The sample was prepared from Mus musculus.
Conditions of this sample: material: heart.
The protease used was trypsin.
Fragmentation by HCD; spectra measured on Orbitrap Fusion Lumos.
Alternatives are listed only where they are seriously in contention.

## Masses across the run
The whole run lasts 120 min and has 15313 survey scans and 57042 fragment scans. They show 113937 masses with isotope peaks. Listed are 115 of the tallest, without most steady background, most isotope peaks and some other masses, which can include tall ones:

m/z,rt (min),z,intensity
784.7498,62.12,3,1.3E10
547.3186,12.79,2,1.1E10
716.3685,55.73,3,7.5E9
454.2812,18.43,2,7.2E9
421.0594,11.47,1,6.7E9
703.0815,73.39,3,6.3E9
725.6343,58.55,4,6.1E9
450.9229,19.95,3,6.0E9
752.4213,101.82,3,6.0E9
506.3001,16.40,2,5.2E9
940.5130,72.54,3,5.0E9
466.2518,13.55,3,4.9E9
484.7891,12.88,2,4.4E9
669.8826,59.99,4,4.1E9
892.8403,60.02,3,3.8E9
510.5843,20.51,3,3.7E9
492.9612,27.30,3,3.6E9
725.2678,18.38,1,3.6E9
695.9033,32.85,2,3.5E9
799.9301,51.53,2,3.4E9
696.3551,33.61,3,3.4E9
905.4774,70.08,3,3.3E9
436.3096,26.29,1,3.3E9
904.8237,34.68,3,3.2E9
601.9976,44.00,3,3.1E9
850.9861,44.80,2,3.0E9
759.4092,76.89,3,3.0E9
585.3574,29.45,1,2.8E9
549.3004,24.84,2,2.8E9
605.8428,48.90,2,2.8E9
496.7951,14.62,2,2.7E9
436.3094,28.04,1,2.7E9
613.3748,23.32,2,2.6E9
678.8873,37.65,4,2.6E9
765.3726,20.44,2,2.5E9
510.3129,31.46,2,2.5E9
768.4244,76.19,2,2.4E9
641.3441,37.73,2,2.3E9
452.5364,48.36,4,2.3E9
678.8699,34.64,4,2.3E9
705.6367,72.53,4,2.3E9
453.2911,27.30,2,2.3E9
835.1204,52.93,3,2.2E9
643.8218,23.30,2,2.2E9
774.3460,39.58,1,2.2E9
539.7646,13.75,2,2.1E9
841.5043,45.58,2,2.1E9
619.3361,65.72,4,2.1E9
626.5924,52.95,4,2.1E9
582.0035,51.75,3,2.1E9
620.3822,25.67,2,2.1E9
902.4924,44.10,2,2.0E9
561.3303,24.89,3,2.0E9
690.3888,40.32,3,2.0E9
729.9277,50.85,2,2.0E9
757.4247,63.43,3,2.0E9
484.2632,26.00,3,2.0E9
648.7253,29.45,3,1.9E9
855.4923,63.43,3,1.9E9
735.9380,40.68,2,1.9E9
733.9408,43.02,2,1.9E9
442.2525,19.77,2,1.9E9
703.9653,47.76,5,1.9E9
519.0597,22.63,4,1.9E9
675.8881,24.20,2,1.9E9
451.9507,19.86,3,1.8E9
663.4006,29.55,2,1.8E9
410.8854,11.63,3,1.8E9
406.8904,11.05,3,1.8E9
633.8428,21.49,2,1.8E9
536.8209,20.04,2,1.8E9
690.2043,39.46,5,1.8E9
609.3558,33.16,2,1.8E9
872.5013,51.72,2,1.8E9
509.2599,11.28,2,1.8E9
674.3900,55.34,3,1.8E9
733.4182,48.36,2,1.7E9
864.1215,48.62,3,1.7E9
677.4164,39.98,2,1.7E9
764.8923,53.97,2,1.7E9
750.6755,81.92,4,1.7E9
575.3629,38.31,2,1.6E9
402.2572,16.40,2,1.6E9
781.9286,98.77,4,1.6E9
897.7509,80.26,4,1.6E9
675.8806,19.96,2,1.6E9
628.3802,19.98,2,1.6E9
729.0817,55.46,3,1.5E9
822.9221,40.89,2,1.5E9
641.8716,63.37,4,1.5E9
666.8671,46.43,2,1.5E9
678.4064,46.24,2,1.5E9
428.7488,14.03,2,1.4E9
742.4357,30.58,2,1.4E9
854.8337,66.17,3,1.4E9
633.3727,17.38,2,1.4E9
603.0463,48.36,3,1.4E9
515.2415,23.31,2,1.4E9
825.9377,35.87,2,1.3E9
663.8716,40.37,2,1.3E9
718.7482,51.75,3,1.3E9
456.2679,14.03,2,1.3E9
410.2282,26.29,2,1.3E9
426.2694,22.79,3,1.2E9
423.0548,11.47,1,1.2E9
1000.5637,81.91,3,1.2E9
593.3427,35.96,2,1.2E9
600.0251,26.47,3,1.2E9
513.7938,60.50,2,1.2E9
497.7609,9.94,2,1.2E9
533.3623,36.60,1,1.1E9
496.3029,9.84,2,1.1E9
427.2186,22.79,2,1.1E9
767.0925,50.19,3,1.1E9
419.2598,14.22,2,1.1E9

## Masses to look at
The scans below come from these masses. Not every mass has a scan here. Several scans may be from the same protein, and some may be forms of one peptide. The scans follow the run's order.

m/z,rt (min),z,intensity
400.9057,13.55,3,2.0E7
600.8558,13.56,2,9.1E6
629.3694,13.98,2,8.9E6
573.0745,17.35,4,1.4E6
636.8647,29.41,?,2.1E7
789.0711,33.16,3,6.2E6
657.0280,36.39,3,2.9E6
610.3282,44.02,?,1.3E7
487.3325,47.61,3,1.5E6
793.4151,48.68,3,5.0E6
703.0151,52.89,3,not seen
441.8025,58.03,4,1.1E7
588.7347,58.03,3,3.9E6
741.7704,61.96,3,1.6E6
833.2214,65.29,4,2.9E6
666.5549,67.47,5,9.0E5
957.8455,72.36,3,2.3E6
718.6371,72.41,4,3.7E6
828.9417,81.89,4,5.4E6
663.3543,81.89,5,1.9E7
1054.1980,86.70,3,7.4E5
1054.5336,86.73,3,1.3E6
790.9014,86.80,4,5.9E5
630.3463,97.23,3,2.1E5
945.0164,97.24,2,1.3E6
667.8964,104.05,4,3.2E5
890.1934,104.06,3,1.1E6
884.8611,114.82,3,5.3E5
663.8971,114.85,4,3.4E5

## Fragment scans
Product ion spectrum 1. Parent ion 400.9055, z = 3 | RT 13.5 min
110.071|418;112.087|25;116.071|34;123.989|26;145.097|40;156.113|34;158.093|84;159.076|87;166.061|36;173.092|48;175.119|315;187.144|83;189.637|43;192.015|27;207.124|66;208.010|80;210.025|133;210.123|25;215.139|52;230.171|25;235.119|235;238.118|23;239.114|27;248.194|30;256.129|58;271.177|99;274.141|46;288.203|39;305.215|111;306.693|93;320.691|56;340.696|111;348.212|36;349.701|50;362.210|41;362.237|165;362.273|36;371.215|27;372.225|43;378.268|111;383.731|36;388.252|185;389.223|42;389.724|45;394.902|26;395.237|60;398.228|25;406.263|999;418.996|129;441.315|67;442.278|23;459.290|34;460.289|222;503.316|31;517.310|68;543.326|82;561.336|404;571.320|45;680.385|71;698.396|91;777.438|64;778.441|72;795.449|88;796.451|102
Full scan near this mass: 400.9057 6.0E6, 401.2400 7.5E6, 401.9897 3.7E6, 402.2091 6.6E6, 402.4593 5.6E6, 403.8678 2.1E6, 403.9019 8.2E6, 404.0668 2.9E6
Peak identities: 175.119 -> y1 | 288.203 -> y2 | 460.289 -> y4 | 561.336 -> y5 | 698.396 -> y6 | 349.701 -> y6++ | 795.449 -> y7 | 398.228 -> y7++ | 406.263 -> b1 | 503.316 -> b2 | 320.691 -> b3++ | 371.215 -> b4++ | 158.093 -> y1-NH3 | 271.177 -> y2-NH3 | 372.225 -> y3-NH3 | 442.278 -> y4-H2O | 543.326 -> y5-H2O | 680.385 -> y6-H2O | 340.696 -> y6-H2O++ | 777.438 -> y7-H2O | 389.223 -> y7-H2O++ | 362.210 -> b4-H2O++ | 378.268 -> a1 | 394.902 -> p-H2O+++ | 145.097 -> int(TA-CO) | 173.092 -> int(TA) | 187.144 -> int(TL-CO) | 207.124 -> int(PH-CO) | 215.139 -> int(TL) | 235.119 -> int(PH) | 239.114 -> int(HT) | 256.129 -> int(TAT-H2O) | 274.141 -> int(TAT) | 110.071 -> Imm-H | 112.087 -> Imm-R-NH3 | 305.215 -> tag ion
Candidate: (tmtpro)-TPHTATLR - firm

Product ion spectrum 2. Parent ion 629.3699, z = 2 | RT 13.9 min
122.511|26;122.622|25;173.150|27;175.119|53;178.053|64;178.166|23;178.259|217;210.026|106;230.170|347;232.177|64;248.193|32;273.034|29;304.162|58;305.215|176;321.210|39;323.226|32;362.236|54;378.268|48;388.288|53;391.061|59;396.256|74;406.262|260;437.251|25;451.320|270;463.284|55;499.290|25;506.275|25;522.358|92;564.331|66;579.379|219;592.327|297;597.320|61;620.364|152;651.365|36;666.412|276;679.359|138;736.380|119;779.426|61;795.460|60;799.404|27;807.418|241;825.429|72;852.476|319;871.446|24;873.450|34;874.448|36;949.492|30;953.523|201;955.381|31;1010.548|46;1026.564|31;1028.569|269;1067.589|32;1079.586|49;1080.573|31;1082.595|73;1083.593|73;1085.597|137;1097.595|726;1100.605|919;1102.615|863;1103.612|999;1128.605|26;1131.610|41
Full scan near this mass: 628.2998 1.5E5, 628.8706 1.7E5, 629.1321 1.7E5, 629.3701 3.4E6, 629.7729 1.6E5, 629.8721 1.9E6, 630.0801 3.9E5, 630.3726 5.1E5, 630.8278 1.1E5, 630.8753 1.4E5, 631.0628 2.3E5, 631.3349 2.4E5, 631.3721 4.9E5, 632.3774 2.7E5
Peak identities: 451.320 -> y1 | 522.358 -> y2 | 579.379 -> y3 | 666.412 -> y4 | 795.460 -> y5 | 852.476 -> y6 | 406.262 -> b1 | 463.284 -> b2 | 592.327 -> b3 | 679.359 -> b4 | 736.380 -> b5 | 807.418 -> b6 | 378.268 -> a1 | 564.331 -> a3 | 651.365 -> a4 | 779.426 -> a6 | 620.364 -> p-H2O++ | 305.215 -> tag ion
Candidate: (tmtpro)-TGESGAK(tmtpro) - firm

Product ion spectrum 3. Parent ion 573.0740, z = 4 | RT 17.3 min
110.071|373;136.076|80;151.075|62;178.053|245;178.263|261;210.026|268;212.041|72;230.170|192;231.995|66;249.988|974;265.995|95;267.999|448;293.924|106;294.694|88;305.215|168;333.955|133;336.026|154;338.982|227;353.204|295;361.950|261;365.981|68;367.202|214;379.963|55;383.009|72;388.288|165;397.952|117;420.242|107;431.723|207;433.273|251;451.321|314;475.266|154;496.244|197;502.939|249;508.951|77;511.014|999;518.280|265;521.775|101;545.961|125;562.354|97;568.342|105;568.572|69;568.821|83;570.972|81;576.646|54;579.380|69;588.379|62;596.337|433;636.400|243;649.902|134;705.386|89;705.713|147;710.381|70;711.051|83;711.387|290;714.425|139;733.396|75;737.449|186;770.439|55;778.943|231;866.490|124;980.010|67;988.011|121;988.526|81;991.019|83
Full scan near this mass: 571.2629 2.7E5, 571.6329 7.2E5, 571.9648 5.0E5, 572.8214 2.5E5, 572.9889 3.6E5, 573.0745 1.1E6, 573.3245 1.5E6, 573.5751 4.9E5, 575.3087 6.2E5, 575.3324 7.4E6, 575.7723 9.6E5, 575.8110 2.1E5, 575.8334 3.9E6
Peak identities: 451.321 -> y1 | 579.380 -> y2 | 636.400 -> y3 | 737.449 -> y4 | 866.490 -> y5 | 649.902 -> y6++ | 714.425 -> y7++ | 778.943 -> y8++ | 433.273 -> b1 | 596.337 -> b2 | 733.396 -> b3 | 367.202 -> b3++ | 431.723 -> b4++ | 496.244 -> b5++ | 475.266 -> b6+++ | 518.280 -> b7+++ | 570.972 -> b9+++ | 562.354 -> y2-NH3 | 568.342 -> a2 | 568.572 -> p-H2O++++ | 568.821 -> p-NH3++++ | 110.071 -> Imm-H | 136.076 -> Imm-Y | 305.215 -> tag ion
Candidate: (tmtpro)-QYHEEK(tmtpro)ETGQK(tmtpro) - firm

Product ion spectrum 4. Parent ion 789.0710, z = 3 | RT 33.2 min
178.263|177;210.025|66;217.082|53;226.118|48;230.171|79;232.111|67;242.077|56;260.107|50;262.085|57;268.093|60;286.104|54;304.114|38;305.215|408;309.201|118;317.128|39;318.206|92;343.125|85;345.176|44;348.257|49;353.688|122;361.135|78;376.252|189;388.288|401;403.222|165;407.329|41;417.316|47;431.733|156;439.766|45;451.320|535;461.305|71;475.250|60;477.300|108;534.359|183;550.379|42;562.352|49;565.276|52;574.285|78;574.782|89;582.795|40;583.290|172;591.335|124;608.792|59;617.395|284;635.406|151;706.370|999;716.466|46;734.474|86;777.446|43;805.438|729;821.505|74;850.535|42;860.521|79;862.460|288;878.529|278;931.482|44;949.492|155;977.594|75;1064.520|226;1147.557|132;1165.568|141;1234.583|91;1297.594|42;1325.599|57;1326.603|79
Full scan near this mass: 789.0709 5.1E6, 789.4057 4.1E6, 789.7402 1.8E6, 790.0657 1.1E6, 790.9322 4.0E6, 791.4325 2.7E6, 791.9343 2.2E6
Peak identities: 451.320 -> y1 | 550.379 -> y2 | 376.252 -> b1 | 931.482 -> b6 | 1147.557 -> b8 | 348.257 -> a1 | 305.215 -> tag ion
Candidate: (tmtpro)-ASGYTFTDYGM(ox)NWVK(tmtpro) as its M+1 isotope - tentative; or (tmtpro)-ASGYTFTDYGMNW(ox)VK(tmtpro) as its M+1 isotope - speculative

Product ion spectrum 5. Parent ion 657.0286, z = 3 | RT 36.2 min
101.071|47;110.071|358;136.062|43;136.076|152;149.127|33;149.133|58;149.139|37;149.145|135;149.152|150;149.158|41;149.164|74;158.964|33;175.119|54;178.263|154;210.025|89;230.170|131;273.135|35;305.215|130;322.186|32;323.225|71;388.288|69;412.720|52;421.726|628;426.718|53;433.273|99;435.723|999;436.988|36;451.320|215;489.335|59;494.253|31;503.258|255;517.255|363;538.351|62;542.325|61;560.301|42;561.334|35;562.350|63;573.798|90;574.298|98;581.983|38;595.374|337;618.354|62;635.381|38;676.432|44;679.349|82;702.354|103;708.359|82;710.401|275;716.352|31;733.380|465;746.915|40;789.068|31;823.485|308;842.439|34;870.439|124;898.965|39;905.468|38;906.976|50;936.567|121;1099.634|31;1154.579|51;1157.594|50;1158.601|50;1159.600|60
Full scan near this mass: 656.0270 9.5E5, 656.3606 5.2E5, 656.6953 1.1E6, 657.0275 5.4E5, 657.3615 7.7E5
Peak identities: 451.320 -> y1 | 538.351 -> y2 | 595.374 -> y3 | 710.401 -> y4 | 823.485 -> y5 | 936.567 -> y6 | 1099.634 -> y7 | 433.273 -> b1 | 561.334 -> b2 | 618.354 -> b3 | 733.380 -> b4 | 870.439 -> b5 | 435.723 -> b5++ | 517.255 -> b6++ | 573.798 -> b7++ | 426.718 -> b5-H2O++ | 842.439 -> a5 | 101.071 -> Imm-Q | 110.071 -> Imm-H | 136.076 -> Imm-Y | 305.215 -> tag ion | 574.298 -> b7++ iso1
Candidate: (tmtpro)-QQGDHYILN(deam)GSK(tmtpro) - firm

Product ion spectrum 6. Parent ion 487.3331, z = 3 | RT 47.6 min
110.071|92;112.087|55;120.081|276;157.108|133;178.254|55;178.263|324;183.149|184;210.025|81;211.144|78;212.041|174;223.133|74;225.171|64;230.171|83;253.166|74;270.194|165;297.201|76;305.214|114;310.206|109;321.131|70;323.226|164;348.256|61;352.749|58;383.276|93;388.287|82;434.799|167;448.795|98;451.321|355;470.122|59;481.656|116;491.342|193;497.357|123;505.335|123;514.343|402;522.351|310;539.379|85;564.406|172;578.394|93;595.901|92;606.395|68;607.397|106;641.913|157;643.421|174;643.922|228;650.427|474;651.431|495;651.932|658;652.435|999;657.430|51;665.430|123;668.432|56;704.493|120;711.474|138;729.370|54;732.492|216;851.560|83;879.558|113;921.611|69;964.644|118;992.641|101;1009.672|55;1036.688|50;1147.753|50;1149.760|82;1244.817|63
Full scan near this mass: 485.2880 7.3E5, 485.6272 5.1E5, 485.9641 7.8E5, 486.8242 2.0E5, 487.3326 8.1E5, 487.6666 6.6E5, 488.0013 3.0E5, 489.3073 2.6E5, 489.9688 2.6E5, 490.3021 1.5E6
Peak identities: 451.321 -> y1 | 564.406 -> y2 | 711.474 -> y3 | 921.611 -> y5 | 595.901 -> y7++ | 270.194 -> b2 | 383.276 -> b3 | 539.379 -> b4 | 448.795 -> b7++ | 1009.672 -> b8 | 505.335 -> b8++ | 253.166 -> b2-NH3 | 522.351 -> b4-NH3 | 310.206 -> b5-NH3++ | 732.492 -> b6-NH3 | 879.558 -> b7-NH3 | 992.641 -> b8-NH3 | 481.656 -> p-NH3+++ | 112.087 -> Imm-R-NH3 | 120.081 -> Imm-F | 305.214 -> tag ion
Candidate: RIIRPIFLK(tmtpro) - firm

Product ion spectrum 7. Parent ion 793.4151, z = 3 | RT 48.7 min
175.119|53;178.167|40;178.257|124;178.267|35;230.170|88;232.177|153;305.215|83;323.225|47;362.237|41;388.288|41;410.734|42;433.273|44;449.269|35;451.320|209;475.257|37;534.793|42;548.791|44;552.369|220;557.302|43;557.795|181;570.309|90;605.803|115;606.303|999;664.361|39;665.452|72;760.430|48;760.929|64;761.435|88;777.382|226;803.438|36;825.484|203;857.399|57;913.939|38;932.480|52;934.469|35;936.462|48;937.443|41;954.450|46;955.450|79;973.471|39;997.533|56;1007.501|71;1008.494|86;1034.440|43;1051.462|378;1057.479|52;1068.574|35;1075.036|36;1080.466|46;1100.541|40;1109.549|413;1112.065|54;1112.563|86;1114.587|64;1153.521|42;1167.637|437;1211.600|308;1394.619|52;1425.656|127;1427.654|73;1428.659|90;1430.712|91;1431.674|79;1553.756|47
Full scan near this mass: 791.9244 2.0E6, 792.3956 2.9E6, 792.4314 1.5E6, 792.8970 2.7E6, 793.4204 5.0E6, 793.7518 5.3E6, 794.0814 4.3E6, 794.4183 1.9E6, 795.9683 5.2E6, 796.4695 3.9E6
Peak identities: 451.320 -> y1 | 552.369 -> y2 | 665.452 -> y3 | 825.484 -> y4 | 997.533 -> y6 | 1167.637 -> y8 | 362.237 -> b1 | 449.269 -> b2 | 664.361 -> b4 | 410.734 -> b5++ | 475.257 -> b6++ | 548.791 -> b7++ | 1211.600 -> b8 | 606.303 -> b8++ | 1553.756 -> b12 | 777.382 -> b12++ | 857.399 -> b13++ | 913.939 -> b14++ | 803.438 -> b5-NH3 | 932.480 -> b6-NH3 | 955.450 -> b15-H2O++ | 305.215 -> tag ion
Candidate: (tmtpro)-GSSQREFN(deam)GLGDC(cam)LTK(tmtpro) - firm

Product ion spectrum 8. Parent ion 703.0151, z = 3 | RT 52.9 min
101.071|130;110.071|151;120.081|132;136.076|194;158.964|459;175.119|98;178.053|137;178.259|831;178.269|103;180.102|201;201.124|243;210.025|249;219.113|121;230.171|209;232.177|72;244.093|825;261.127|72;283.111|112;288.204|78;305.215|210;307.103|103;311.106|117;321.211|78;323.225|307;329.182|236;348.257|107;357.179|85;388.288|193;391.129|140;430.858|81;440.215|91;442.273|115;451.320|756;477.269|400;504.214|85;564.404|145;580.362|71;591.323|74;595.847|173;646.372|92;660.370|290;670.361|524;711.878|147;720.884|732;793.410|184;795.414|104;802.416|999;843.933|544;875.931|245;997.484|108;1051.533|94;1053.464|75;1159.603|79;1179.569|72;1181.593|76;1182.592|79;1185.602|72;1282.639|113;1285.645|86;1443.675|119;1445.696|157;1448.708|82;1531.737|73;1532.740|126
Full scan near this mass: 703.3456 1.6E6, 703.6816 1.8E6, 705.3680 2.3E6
Peak identities: 451.320 -> y1 | 477.269 -> y4++ | 591.323 -> y6++ | 670.361 -> y8++ | 720.884 -> y9++ | 802.416 -> y10++ | 875.931 -> y11++ | 244.093 -> b3 | 357.179 -> b4 | 504.214 -> b5 | 1051.533 -> y5-NH3 | 711.878 -> y9-H2O++ | 793.410 -> y10-H2O++ | 843.933 -> y11-CH4SO++ | 440.215 -> b5-CH4SO | 101.071 -> a2 | 329.182 -> a4 | 261.127 -> int(IM(ox)) | 283.111 -> int(M(ox)Y-CO) | 311.106 -> int(M(ox)Y) | 136.076 -> Imm-Y | 305.215 -> tag ion
Candidate: GADIM(ox)YTGTLDC(cam)WRK(tmtpro) - firm

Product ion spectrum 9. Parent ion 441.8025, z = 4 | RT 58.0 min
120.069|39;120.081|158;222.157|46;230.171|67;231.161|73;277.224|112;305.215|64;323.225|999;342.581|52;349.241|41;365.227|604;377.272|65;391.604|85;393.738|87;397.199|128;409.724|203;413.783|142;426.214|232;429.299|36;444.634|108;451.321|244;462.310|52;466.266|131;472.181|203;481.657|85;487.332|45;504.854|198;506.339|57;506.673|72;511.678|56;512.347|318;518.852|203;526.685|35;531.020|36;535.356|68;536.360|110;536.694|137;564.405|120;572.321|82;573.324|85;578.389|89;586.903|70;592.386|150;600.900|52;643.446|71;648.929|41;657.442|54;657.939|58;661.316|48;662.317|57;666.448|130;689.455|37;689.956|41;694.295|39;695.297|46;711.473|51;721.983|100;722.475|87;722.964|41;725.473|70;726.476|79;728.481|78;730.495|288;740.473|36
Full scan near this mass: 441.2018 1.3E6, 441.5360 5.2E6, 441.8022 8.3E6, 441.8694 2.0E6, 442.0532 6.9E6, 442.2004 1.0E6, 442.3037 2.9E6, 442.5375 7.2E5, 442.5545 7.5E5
Compared with scan 6, the neutral mass is about 304.20 Da heavier. Recurring here: that scan's y1, y2 and y3. Moved by the same mass, divided by the ion's charge: scan 6's b7++ to 600.900, b8++ to 657.442.
Peak identities: 451.321 -> y1 | 564.405 -> y2 | 711.473 -> y3 | 231.161 -> b1++ | 600.900 -> b7++ | 657.442 -> b8++ | 413.783 -> b4-NH3++ | 462.310 -> b5-NH3++ | 518.852 -> b6-NH3++ | 592.386 -> b7-NH3++ | 648.929 -> b8-NH3++ | 120.081 -> Imm-F | 305.215 -> tag ion | 657.939 -> b8++ iso1
Candidate: (tmtpro)-RIIRPIFLK(tmtpro) - good

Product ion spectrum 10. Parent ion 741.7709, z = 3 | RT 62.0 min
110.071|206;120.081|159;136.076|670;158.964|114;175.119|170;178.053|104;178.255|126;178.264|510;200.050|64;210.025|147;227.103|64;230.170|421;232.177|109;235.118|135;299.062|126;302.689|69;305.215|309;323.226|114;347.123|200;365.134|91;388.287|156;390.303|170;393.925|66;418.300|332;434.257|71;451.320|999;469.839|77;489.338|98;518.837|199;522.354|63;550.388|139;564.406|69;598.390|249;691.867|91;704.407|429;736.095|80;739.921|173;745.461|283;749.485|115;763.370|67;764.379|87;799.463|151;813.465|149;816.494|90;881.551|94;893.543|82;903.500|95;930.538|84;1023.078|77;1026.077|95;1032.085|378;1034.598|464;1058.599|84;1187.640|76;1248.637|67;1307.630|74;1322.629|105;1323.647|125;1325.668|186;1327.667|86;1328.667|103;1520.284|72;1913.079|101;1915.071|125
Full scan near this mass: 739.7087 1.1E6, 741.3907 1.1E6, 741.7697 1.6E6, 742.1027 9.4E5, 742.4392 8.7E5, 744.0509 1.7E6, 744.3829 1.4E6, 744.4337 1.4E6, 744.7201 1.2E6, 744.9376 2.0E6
Peak identities: 451.320 -> y1 | 598.390 -> y2 | 745.461 -> y3 | 816.494 -> y4 | 930.538 -> y5 | 1058.599 -> y7 | 1187.640 -> y8 | 903.500 -> y11++ | 418.300 -> b1 | 489.338 -> b2 | 518.837 -> b4++ | 704.407 -> b8++ | 739.921 -> b9++ | 813.465 -> b10++ | 799.463 -> y4-NH3 | 390.303 -> a1 | 736.095 -> p-NH3+++ | 120.081 -> Imm-F | 305.215 -> tag ion
Candidate: (tmtpro)-IAK(tmtpro)DEGANAFFK(tmtpro) - firm

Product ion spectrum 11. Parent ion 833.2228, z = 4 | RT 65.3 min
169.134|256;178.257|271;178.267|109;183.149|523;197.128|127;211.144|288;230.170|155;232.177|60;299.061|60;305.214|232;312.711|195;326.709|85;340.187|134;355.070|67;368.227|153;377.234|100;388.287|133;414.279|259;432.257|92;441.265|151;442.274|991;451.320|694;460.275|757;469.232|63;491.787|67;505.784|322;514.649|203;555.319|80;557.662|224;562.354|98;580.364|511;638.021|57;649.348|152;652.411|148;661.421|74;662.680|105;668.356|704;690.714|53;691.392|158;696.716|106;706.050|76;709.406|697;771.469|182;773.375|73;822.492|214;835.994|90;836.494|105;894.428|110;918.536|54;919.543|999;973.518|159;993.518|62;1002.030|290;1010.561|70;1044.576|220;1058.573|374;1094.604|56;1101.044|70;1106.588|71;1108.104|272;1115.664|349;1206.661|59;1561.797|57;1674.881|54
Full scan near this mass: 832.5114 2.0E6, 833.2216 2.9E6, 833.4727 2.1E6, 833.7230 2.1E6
Peak identities: 451.320 -> y1 | 580.364 -> y2 | 709.406 -> y3 | 822.492 -> y4 | 919.543 -> y5 | 460.275 -> y5++ | 1115.664 -> y7 | 442.274 -> b1 | 652.411 -> b3 | 326.709 -> b3++ | 377.234 -> b4++ | 441.265 -> b5++ | 1010.561 -> b6 | 505.784 -> b6++ | 555.319 -> b7++ | 771.469 -> b8++ | 514.649 -> b8+++ | 835.994 -> b9++ | 557.662 -> b9+++ | 973.518 -> b11++ | 649.348 -> b11+++ | 1002.030 -> b12++ | 668.356 -> b12+++ | 1058.573 -> b13++ | 706.050 -> b13+++ | 1108.104 -> b14++ | 562.354 -> y2-H2O | 691.392 -> y3-H2O | 368.227 -> b4-H2O++ | 432.257 -> b5-H2O++ | 414.279 -> a1 | 169.134 -> int(VP-CO) | 183.149 -> int(PL-CO) | 197.128 -> int(VP) | 211.144 -> int(PL) | 340.187 -> int(PLE) | 469.232 -> int(PLEE) | 661.421 -> int(EVK(tmtpro)) | 305.214 -> tag ion | 836.494 -> b9++ iso1
Candidate: (tmtpro)-HPLTQEVK(tmtpro)EC(cam)DGIVPVPLEEK(tmtpro) - firm

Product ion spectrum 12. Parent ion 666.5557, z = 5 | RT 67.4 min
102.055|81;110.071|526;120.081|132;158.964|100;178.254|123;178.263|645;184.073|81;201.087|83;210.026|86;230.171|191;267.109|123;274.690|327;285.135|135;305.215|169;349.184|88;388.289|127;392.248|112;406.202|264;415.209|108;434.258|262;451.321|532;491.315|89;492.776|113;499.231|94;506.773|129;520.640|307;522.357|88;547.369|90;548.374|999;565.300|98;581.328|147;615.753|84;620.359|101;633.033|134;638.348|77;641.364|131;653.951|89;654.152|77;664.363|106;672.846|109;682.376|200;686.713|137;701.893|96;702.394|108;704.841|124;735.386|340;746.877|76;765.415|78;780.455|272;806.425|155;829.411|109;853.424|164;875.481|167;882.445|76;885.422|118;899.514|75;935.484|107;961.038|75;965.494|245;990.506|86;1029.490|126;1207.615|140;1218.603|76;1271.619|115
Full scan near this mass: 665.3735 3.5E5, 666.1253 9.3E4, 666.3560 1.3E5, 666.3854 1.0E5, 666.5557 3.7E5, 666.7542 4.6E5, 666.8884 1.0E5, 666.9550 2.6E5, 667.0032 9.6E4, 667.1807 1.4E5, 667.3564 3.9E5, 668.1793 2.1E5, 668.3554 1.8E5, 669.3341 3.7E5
Peak identities: 451.321 -> y1 | 548.374 -> y2 | 274.690 -> y2++ | 780.455 -> y8++ | 520.640 -> y8+++ | 961.038 -> y11++ | 686.713 -> y12+++ | 434.258 -> b1 | 581.328 -> b2 | 682.376 -> b3 | 829.411 -> b4 | 1029.490 -> b6 | 1271.619 -> b8 | 704.841 -> b9++ | 885.422 -> b12++ | 664.363 -> b3-H2O | 765.415 -> b4-CH4SO | 882.445 -> b5-H2O | 965.494 -> b6-CH4SO | 1207.615 -> b8-CH4SO | 201.087 -> int(AE) | 267.109 -> int(EH) | 285.135 -> int(HF) | 499.231 -> int(HFVD) | 875.481 -> int(PTEK(tmtpro)D) | 102.055 -> Imm-E | 110.071 -> Imm-H | 120.081 -> Imm-F | 305.215 -> tag ion
Candidate: (tmtpro)-EFTM(ox)AEIEHFVDPTEK(tmtpro)DHPK(tmtpro) - firm

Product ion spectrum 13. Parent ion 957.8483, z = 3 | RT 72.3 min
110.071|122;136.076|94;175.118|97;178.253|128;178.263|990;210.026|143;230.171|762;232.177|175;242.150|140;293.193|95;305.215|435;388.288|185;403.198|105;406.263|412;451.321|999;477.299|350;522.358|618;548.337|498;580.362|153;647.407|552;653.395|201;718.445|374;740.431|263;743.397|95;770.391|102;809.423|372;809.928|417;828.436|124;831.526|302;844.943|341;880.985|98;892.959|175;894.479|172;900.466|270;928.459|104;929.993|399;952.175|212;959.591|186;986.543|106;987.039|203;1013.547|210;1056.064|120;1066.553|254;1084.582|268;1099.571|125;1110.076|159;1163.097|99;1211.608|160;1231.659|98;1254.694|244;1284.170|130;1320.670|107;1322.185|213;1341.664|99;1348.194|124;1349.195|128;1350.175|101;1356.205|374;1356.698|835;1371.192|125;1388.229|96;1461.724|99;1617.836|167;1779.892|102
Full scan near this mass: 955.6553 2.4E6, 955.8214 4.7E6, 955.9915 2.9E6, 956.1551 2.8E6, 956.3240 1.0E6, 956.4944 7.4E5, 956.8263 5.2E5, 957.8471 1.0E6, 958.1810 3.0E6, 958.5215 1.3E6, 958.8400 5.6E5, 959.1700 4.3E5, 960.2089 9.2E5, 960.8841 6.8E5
Peak identities: 451.321 -> y1 | 522.358 -> y2 | 653.395 -> y3 | 740.431 -> y4 | 900.466 -> y5 | 1013.547 -> y6 | 1084.582 -> y7 | 1254.694 -> y9 | 406.263 -> b1 | 477.299 -> b2 | 548.337 -> b3 | 647.407 -> b4 | 718.445 -> b5 | 831.526 -> b6 | 959.591 -> b7 | 1617.836 -> b12 | 809.423 -> b12++ | 844.943 -> b13++ | 894.479 -> b14++ | 929.993 -> b15++ | 986.543 -> b16++ | 1066.553 -> b17++ | 1110.076 -> b18++ | 743.397 -> b11-NH3++ | 952.175 -> p-NH3+++ | 242.150 -> int(LQ) | 305.215 -> tag ion | 809.928 -> b12++ iso1 | 987.039 -> b16++ iso1
Candidate: (tmtpro)-TAAVALQEEREDAVALC(cam)SMAK(tmtpro) - firm

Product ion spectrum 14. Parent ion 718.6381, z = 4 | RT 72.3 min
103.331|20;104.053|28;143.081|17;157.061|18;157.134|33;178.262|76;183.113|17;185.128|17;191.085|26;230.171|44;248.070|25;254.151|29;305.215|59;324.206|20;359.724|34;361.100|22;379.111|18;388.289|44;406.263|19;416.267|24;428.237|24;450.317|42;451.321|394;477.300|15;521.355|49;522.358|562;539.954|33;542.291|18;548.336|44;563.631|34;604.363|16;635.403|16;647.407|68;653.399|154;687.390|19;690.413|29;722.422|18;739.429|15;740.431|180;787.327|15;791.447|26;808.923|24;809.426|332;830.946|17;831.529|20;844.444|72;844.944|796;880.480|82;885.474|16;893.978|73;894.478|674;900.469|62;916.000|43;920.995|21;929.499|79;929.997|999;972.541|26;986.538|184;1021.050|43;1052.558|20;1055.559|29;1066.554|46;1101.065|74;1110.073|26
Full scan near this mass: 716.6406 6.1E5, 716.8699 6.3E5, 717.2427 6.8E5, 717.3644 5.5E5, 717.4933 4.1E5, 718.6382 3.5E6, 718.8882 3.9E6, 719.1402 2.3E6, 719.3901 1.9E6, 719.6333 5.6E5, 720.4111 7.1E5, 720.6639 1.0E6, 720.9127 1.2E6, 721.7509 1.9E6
The same neutral mass as scan 13, at another charge and at about the same time. The peaks in common include that scan's b16++, b17++, b18++, y1, y2, y3, y4 and y5.
Peak identities: 451.321 -> y1 | 522.358 -> y2 | 653.399 -> y3 | 740.431 -> y4 | 900.469 -> y5 | 406.263 -> b1 | 477.300 -> b2 | 548.336 -> b3 | 647.407 -> b4 | 831.529 -> b6 | 687.390 -> b10++ | 809.426 -> b12++ | 844.944 -> b13++ | 894.478 -> b14++ | 929.997 -> b15++ | 986.538 -> b16++ | 1066.554 -> b17++ | 1110.073 -> b18++ | 722.422 -> y4-H2O | 885.474 -> b14-H2O++ | 920.995 -> b15-H2O++ | 1101.065 -> b18-H2O++ | 143.081 -> int(AA) | 157.134 -> int(AL-CO) | 185.128 -> int(AL) | 248.070 -> int(C(cam)S) | 361.100 -> int(C(cam)SM-H2O) | 379.111 -> int(C(cam)SM) | 104.053 -> Imm-M | 305.215 -> tag ion
Candidate: (tmtpro)-TAAVALQEEREDAVALC(cam)SMAK(tmtpro) - firm

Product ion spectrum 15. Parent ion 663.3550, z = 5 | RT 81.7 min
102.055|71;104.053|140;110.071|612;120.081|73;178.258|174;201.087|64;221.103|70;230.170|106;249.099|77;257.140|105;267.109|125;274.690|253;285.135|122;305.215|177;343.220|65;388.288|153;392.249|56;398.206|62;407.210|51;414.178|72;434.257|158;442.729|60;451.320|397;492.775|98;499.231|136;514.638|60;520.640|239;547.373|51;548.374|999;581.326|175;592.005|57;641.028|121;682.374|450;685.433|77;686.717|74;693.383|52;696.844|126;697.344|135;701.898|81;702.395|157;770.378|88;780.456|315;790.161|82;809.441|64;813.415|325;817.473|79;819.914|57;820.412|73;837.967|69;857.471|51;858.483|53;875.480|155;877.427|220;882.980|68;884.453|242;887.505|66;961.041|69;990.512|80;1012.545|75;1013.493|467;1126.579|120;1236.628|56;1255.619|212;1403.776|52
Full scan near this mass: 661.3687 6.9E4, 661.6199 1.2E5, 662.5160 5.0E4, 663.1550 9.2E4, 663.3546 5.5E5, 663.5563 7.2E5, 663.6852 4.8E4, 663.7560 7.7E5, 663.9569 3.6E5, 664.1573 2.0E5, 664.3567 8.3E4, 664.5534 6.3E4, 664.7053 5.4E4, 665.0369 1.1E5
Compared with scan 12, the neutral mass is about 16.00 Da lighter. Recurring here: scan 12's b3, y1, y2, y2++, y8++, y8+++, y11++ and y12+++. Moved by the same mass, divided by the ion's charge: scan 12's b4 to 813.415, b6 to 1013.493, b8 to 1255.619, b9++ to 696.844, b12++ to 877.427.
Peak identities: 451.320 -> y1 | 548.374 -> y2 | 274.690 -> y2++ | 685.433 -> y3 | 343.220 -> y3++ | 780.456 -> y8++ | 520.640 -> y8+++ | 837.967 -> y9++ | 887.505 -> y10++ | 592.005 -> y10+++ | 961.041 -> y11++ | 641.028 -> y11+++ | 686.717 -> y12+++ | 434.257 -> b1 | 581.326 -> b2 | 682.374 -> b3 | 813.415 -> b4 | 884.453 -> b5 | 1013.493 -> b6 | 1126.579 -> b7 | 1255.619 -> b8 | 696.844 -> b9++ | 770.378 -> b10++ | 819.914 -> b11++ | 877.427 -> b12++ | 201.087 -> int(AE) | 249.099 -> int(EH-H2O) | 257.140 -> int(HF-CO) | 267.109 -> int(EH) | 285.135 -> int(HF) | 414.178 -> int(EHF) | 499.231 -> int(HFVD) | 875.480 -> int(PTEK(tmtpro)D) | 1012.545 -> int(PTEK(tmtpro)DH) | 102.055 -> Imm-E | 104.053 -> Imm-M | 110.071 -> Imm-H | 120.081 -> Imm-F | 305.215 -> tag ion | 697.344 -> b9++ iso1 | 820.412 -> b11++ iso1
Candidate: (tmtpro)-EFTMAEIEHFVDPTEK(tmtpro)DHPK(tmtpro) - firm

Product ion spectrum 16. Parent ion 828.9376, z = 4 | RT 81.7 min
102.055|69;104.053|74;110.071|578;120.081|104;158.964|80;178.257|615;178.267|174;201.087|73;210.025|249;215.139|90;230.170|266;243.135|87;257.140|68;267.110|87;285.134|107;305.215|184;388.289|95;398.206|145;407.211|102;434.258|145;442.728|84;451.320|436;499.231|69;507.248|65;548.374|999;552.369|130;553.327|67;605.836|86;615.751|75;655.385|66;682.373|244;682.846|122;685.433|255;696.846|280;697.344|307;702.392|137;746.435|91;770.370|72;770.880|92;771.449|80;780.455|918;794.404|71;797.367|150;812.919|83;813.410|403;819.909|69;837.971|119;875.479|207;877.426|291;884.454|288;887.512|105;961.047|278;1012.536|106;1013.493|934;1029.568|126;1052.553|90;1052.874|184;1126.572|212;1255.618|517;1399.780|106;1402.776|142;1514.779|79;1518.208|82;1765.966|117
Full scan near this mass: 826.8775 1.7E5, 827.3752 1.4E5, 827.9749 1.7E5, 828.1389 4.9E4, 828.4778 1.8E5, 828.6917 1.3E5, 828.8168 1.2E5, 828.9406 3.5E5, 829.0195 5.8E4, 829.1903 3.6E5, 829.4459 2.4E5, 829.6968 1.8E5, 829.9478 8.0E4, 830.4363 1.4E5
The same neutral mass as scan 15, in a different charge state and at about the same time. The peaks in common include that scan's b12++, y1, y2, y3, y8++, y9++, y10++ and y11++.
Peak identities: 451.320 -> y1 | 548.374 -> y2 | 685.433 -> y3 | 780.455 -> y8++ | 837.971 -> y9++ | 887.512 -> y10++ | 961.047 -> y11++ | 1029.568 -> y12++ | 434.258 -> b1 | 682.373 -> b3 | 813.410 -> b4 | 884.454 -> b5 | 1013.493 -> b6 | 1126.572 -> b7 | 1255.618 -> b8 | 696.846 -> b9++ | 770.370 -> b10++ | 819.909 -> b11++ | 877.426 -> b12++ | 771.449 -> y8-H2O++ | 553.327 -> a2 | 201.087 -> int(AE) | 215.139 -> int(EI-CO) | 243.135 -> int(EI) | 257.140 -> int(HF-CO) | 267.110 -> int(EH) | 285.134 -> int(HF) | 499.231 -> int(HFVD) | 875.479 -> int(PTEK(tmtpro)D) | 1012.536 -> int(PTEK(tmtpro)DH) | 102.055 -> Imm-E | 104.053 -> Imm-M | 110.071 -> Imm-H | 120.081 -> Imm-F | 305.215 -> tag ion | 697.344 -> b9++ iso1
Candidate: (tmtpro)-EFTMAEIEHFVDPTEK(tmtpro)DHPK(tmtpro) - good

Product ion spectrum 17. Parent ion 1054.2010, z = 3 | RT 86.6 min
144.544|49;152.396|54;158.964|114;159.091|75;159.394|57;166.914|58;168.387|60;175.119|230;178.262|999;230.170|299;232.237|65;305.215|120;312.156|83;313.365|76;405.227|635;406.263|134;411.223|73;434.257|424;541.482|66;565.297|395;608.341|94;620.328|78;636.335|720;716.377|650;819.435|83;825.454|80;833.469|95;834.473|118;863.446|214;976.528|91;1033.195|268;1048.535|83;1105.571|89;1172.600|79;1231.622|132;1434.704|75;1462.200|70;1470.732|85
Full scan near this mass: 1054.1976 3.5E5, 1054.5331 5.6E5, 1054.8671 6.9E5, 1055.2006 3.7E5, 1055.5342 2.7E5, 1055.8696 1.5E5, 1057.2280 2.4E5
Peak identities: 175.119 -> y1 | 405.227 -> y3 | 716.377 -> y6 | 863.446 -> y7 | 976.528 -> y8 | 1105.571 -> y9 | 833.469 -> y11++ | 1048.535 -> y14++ | 434.257 -> b1 | 565.297 -> b2 | 636.335 -> b3 | 406.263 -> a1 | 608.341 -> a3 | 312.156 -> int(PVD) | 411.223 -> int(PVDV) | 159.091 -> Imm-W | 305.215 -> tag ion
Candidate: (tmtpro)-EMAPNM(ox)AEWDQK(tmtpro)ELFPVDVMR - firm

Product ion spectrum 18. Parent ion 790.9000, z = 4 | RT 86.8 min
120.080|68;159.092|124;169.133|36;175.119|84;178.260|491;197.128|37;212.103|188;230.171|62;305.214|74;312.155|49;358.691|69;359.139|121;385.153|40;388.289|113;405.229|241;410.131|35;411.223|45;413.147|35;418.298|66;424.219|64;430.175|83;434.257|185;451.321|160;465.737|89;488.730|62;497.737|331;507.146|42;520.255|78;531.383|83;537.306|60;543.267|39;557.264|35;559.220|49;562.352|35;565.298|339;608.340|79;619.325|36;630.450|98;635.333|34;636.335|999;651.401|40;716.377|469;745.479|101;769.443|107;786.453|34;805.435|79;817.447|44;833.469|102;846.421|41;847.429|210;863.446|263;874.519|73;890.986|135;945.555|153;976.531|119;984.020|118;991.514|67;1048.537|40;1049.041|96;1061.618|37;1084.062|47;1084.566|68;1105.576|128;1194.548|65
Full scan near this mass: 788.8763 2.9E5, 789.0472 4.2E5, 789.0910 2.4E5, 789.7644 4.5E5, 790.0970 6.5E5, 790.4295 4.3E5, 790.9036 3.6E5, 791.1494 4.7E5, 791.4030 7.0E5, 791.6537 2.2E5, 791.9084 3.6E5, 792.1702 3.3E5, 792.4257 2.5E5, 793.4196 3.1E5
The same neutral mass as scan 17, in a different charge state and at about the same time. Recurring here: scan 17's y1, y3, y6, y7, y8, y9, y11++ and y14++.
Peak identities: 175.119 -> y1 | 405.229 -> y3 | 520.255 -> y4 | 619.325 -> y5 | 716.377 -> y6 | 358.691 -> y6++ | 863.446 -> y7 | 976.531 -> y8 | 1105.576 -> y9 | 769.443 -> y10++ | 833.469 -> y11++ | 890.986 -> y12++ | 984.020 -> y13++ | 1048.537 -> y14++ | 1084.062 -> y15++ | 434.257 -> b1 | 565.298 -> b2 | 636.335 -> b3 | 847.429 -> b5 | 1194.548 -> b8 | 846.421 -> y7-NH3 | 537.306 -> a2 | 608.340 -> a3 | 169.133 -> int(PV-CO) | 197.128 -> int(PV) | 212.103 -> int(PN) | 312.155 -> int(PVD) | 359.139 -> int(PNM(ox)) | 411.223 -> int(PVDV) | 430.175 -> int(WDQ) | 559.220 -> int(PNM(ox)AE) | 562.352 -> int(K(tmtpro)E) | 805.435 -> int(DQK(tmtpro)E) | 120.080 -> Imm-F | 159.092 -> Imm-W | 305.214 -> tag ion | 1049.041 -> y14++ iso1 | 1084.566 -> y15++ iso1
Candidate: (tmtpro)-EMAPNM(ox)AEWDQK(tmtpro)ELFPVDVMR - firm

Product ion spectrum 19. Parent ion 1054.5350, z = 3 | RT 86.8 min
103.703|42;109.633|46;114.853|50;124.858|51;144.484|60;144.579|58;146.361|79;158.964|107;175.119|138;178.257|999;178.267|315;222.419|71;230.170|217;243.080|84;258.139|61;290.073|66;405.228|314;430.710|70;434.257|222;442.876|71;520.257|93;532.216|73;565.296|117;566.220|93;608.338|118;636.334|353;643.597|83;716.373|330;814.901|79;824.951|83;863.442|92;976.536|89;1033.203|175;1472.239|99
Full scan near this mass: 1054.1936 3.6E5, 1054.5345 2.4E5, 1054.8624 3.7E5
Peak identities: 175.119 -> y1 | 405.228 -> y3 | 520.257 -> y4 | 716.373 -> y6 | 863.442 -> y7 | 976.536 -> y8 | 434.257 -> b1 | 565.296 -> b2 | 636.334 -> b3 | 824.951 -> y11-NH3++ | 608.338 -> a3
Candidate: (tmtpro)-EMAPNM(ox)AEWDQK(tmtpro)ELFPVDVMR as its M+1 isotope - fair; or (tmtpro)-EMAPNMAEW(ox)DQK(tmtpro)ELFPVDVMR as its M+1 isotope - speculative; or (tmtpro)-EMAP(ox)NMAEWDQK(tmtpro)ELFPVDVMR as its M+1 isotope - speculative

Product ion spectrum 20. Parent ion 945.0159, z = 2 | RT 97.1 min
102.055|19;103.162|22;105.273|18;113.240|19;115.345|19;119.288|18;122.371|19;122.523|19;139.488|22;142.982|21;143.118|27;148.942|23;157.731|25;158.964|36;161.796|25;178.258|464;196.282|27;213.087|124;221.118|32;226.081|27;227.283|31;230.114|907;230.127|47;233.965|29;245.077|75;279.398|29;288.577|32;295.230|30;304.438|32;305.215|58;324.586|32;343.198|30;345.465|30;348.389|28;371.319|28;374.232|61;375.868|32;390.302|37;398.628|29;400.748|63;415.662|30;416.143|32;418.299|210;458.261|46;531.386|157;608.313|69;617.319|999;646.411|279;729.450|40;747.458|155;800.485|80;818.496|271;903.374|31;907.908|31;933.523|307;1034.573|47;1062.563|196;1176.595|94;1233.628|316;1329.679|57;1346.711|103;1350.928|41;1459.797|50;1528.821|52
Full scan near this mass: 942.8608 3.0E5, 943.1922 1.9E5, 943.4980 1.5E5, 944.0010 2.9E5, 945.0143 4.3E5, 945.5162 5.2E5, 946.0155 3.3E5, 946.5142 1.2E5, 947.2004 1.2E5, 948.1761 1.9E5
Peak identities: 230.114 -> y2 | 343.198 -> y3 | 418.299 -> b1 | 531.386 -> b2 | 646.411 -> b3 | 747.458 -> b4 | 818.496 -> b5 | 933.523 -> b6 | 1062.563 -> b7 | 1233.628 -> b9 | 1346.711 -> b10 | 1459.797 -> b11 | 213.087 -> y2-NH3 | 729.450 -> b4-H2O | 800.485 -> b5-H2O | 1329.679 -> b10-NH3 | 1528.821 -> b12-H2O | 390.302 -> a1 | 1034.573 -> a7 | 245.077 -> int(DE) | 416.143 -> int(DENG) | 102.055 -> Imm-E | 305.215 -> tag ion
Candidate: (tmtpro)-ILDTADENGLLSLPN - firm

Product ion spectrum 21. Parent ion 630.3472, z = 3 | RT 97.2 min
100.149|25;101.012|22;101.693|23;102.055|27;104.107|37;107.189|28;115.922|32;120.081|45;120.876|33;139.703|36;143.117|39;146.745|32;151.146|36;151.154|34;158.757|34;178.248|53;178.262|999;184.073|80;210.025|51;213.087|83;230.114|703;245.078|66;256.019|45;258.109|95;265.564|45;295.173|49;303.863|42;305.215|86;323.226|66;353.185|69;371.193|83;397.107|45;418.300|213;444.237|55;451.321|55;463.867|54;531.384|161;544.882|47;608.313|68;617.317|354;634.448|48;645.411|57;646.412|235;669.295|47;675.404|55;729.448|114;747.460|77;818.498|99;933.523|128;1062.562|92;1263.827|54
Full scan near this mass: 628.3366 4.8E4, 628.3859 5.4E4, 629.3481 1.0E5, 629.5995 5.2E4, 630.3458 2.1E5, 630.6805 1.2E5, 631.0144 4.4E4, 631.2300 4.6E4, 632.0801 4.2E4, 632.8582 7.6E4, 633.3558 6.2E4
Same neutral mass as scan 20, in a different charge state and at about the same time. The peaks in common include that scan's b1, b2, b3, b4, b5, b6, b7 and y2.
Peak identities: 230.114 -> y2 | 418.300 -> b1 | 531.384 -> b2 | 646.412 -> b3 | 747.460 -> b4 | 818.498 -> b5 | 933.523 -> b6 | 1062.562 -> b7 | 213.087 -> y2-NH3 | 729.448 -> b4-H2O | 102.055 -> Imm-E | 305.215 -> tag ion
Candidate: (tmtpro)-ILDTADENGLLSLPN - firm

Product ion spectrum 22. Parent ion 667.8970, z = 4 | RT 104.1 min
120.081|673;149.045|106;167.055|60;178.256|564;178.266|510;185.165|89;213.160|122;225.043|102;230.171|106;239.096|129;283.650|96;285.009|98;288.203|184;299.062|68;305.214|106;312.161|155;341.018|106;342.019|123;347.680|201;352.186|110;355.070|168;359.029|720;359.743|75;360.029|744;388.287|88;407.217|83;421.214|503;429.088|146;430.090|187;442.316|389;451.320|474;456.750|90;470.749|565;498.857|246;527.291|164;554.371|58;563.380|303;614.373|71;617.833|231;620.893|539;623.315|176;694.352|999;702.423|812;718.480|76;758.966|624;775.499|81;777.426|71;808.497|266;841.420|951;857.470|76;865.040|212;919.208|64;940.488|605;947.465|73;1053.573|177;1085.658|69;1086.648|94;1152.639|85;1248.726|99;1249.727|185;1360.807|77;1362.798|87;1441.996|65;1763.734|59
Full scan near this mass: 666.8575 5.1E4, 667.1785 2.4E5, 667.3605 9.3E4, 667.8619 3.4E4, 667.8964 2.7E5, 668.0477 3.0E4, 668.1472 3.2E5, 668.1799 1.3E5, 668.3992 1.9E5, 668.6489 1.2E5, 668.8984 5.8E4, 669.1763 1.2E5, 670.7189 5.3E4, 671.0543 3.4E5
Peak identities: 451.320 -> y1 | 442.316 -> y2++ | 498.857 -> y3++ | 563.380 -> y4++ | 620.893 -> y5++ | 702.423 -> y6++ | 758.966 -> y7++ | 808.497 -> y8++ | 865.040 -> y9++ | 623.315 -> b4 | 694.352 -> b5 | 841.420 -> b6 | 940.488 -> b7 | 1053.573 -> b8 | 1152.639 -> b9 | 554.371 -> y4-H2O++ | 777.426 -> b6-CH4SO | 185.165 -> int(VL-CO) | 213.160 -> int(VL) | 120.081 -> Imm-F | 305.214 -> tag ion
Candidate: (tmtpro)-GM(ox)GGAFVLVLYDEIK(tmtpro)K(tmtpro) - firm

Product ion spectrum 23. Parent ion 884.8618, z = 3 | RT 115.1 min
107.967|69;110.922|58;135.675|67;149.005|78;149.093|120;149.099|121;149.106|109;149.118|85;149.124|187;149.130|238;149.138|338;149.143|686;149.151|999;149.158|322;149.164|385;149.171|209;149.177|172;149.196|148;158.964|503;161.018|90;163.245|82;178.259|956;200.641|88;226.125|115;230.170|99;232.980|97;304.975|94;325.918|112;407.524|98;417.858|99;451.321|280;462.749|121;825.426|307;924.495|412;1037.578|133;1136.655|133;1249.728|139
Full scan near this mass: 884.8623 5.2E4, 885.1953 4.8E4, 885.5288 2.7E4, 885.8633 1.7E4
Against scan 22, the neutral mass is about 16.00 Da lighter. Recurring here: that scan's y1. Moved by the same mass: that scan's b6 to 825.426, b7 to 924.495, b8 to 1037.578, b9 to 1136.655.
Peak identities: 451.321 -> y1 | 825.426 -> b6 | 924.495 -> b7 | 1037.578 -> b8 | 1136.655 -> b9 | 1249.728 -> b10
Candidate: (tmtpro)-GMGGAFVLVLYDEIK(tmtpro)K(tmtpro) - good

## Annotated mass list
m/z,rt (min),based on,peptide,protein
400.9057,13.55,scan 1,(tmtpro)-TPHTATLR,Gars1
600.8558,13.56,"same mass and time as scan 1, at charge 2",(tmtpro)-TPHTATLR,Gars1
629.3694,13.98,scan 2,(tmtpro)-TGESGAK(tmtpro),a variant or close relative of Acad8
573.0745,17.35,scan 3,(tmtpro)-QYHEEK(tmtpro)ETGQK(tmtpro),Erlec1
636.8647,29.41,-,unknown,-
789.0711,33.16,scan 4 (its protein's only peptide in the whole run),(tmtpro)-ASGYTFTDYGM(ox)NWVK(tmtpro) as its M+1 isotope (only a guess),"Anti-CEA 79 single chain Fv (Q921A6), if the peptide is right (rests on one peptide)"
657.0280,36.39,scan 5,(tmtpro)-QQGDHYILN(deam)GSK(tmtpro),Acad8
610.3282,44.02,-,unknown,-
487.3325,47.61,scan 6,RIIRPIFLK(tmtpro),Reep5
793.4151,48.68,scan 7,(tmtpro)-GSSQREFN(deam)GLGDC(cam)LTK(tmtpro),Slc25a4
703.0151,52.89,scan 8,GADIM(ox)YTGTLDC(cam)WRK(tmtpro),Slc25a4
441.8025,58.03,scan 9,(tmtpro)-RIIRPIFLK(tmtpro),Reep5
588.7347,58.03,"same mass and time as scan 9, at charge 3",(tmtpro)-RIIRPIFLK(tmtpro),Reep5
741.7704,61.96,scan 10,(tmtpro)-IAK(tmtpro)DEGANAFFK(tmtpro),Slc25a4
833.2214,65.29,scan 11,(tmtpro)-HPLTQEVK(tmtpro)EC(cam)DGIVPVPLEEK(tmtpro),Mrps6
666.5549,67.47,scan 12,(tmtpro)-EFTM(ox)AEIEHFVDPTEK(tmtpro)DHPK(tmtpro),Gars1
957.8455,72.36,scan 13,(tmtpro)-TAAVALQEEREDAVALC(cam)SMAK(tmtpro),Acad8
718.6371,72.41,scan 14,(tmtpro)-TAAVALQEEREDAVALC(cam)SMAK(tmtpro),Acad8
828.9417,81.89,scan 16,(tmtpro)-EFTMAEIEHFVDPTEK(tmtpro)DHPK(tmtpro),Gars1
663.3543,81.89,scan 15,(tmtpro)-EFTMAEIEHFVDPTEK(tmtpro)DHPK(tmtpro),Gars1
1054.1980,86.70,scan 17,(tmtpro)-EMAPNM(ox)AEWDQK(tmtpro)ELFPVDVMR,Acad8
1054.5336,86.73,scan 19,(tmtpro)-EMAPNM(ox)AEWDQK(tmtpro)ELFPVDVMR as its M+1 isotope (site uncertain),Acad8
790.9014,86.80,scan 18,(tmtpro)-EMAPNM(ox)AEWDQK(tmtpro)ELFPVDVMR,Acad8
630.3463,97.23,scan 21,(tmtpro)-ILDTADENGLLSLPN,Erlec1
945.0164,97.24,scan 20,(tmtpro)-ILDTADENGLLSLPN,Erlec1
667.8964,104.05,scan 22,(tmtpro)-GM(ox)GGAFVLVLYDEIK(tmtpro)K(tmtpro),Slc25a4 (or a close relative)
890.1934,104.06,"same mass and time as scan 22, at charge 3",(tmtpro)-GM(ox)GGAFVLVLYDEIK(tmtpro)K(tmtpro),Slc25a4 (or a close relative)
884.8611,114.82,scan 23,(tmtpro)-GMGGAFVLVLYDEIK(tmtpro)K(tmtpro),Slc25a4 (or a close relative)
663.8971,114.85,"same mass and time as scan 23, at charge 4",(tmtpro)-GMGGAFVLVLYDEIK(tmtpro)K(tmtpro),Slc25a4 (or a close relative)

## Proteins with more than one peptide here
- Scans 1, 12, 15 and 16: 2 peptides of Glycine--tRNA ligase (Gars1, Q9CZD3). These scans cover residues 335-354 and 670-677 of its 729 residues.
- Scans 2, 5, 13, 14, 17, 18 and 19: 4 peptides of Isobutyryl-CoA dehydrogenase, mitochondrial (Acad8, Q9D7B6) or of its close relatives.
- Scans 3, 20 and 21: 2 peptides of Endoplasmic reticulum lectin 1 (Erlec1, Q8VEH8). These scans cover residues 133-143 and 469-483 of its 483 residues.
- Scans 7, 8, 10, 22 and 23: 4 peptides of ADP/ATP translocase 1 (Slc25a4, P48962). These scans cover residues 148-163, 246-272 and 281-296 of its 298 residues. 1 of the peptides could also come from a close relative.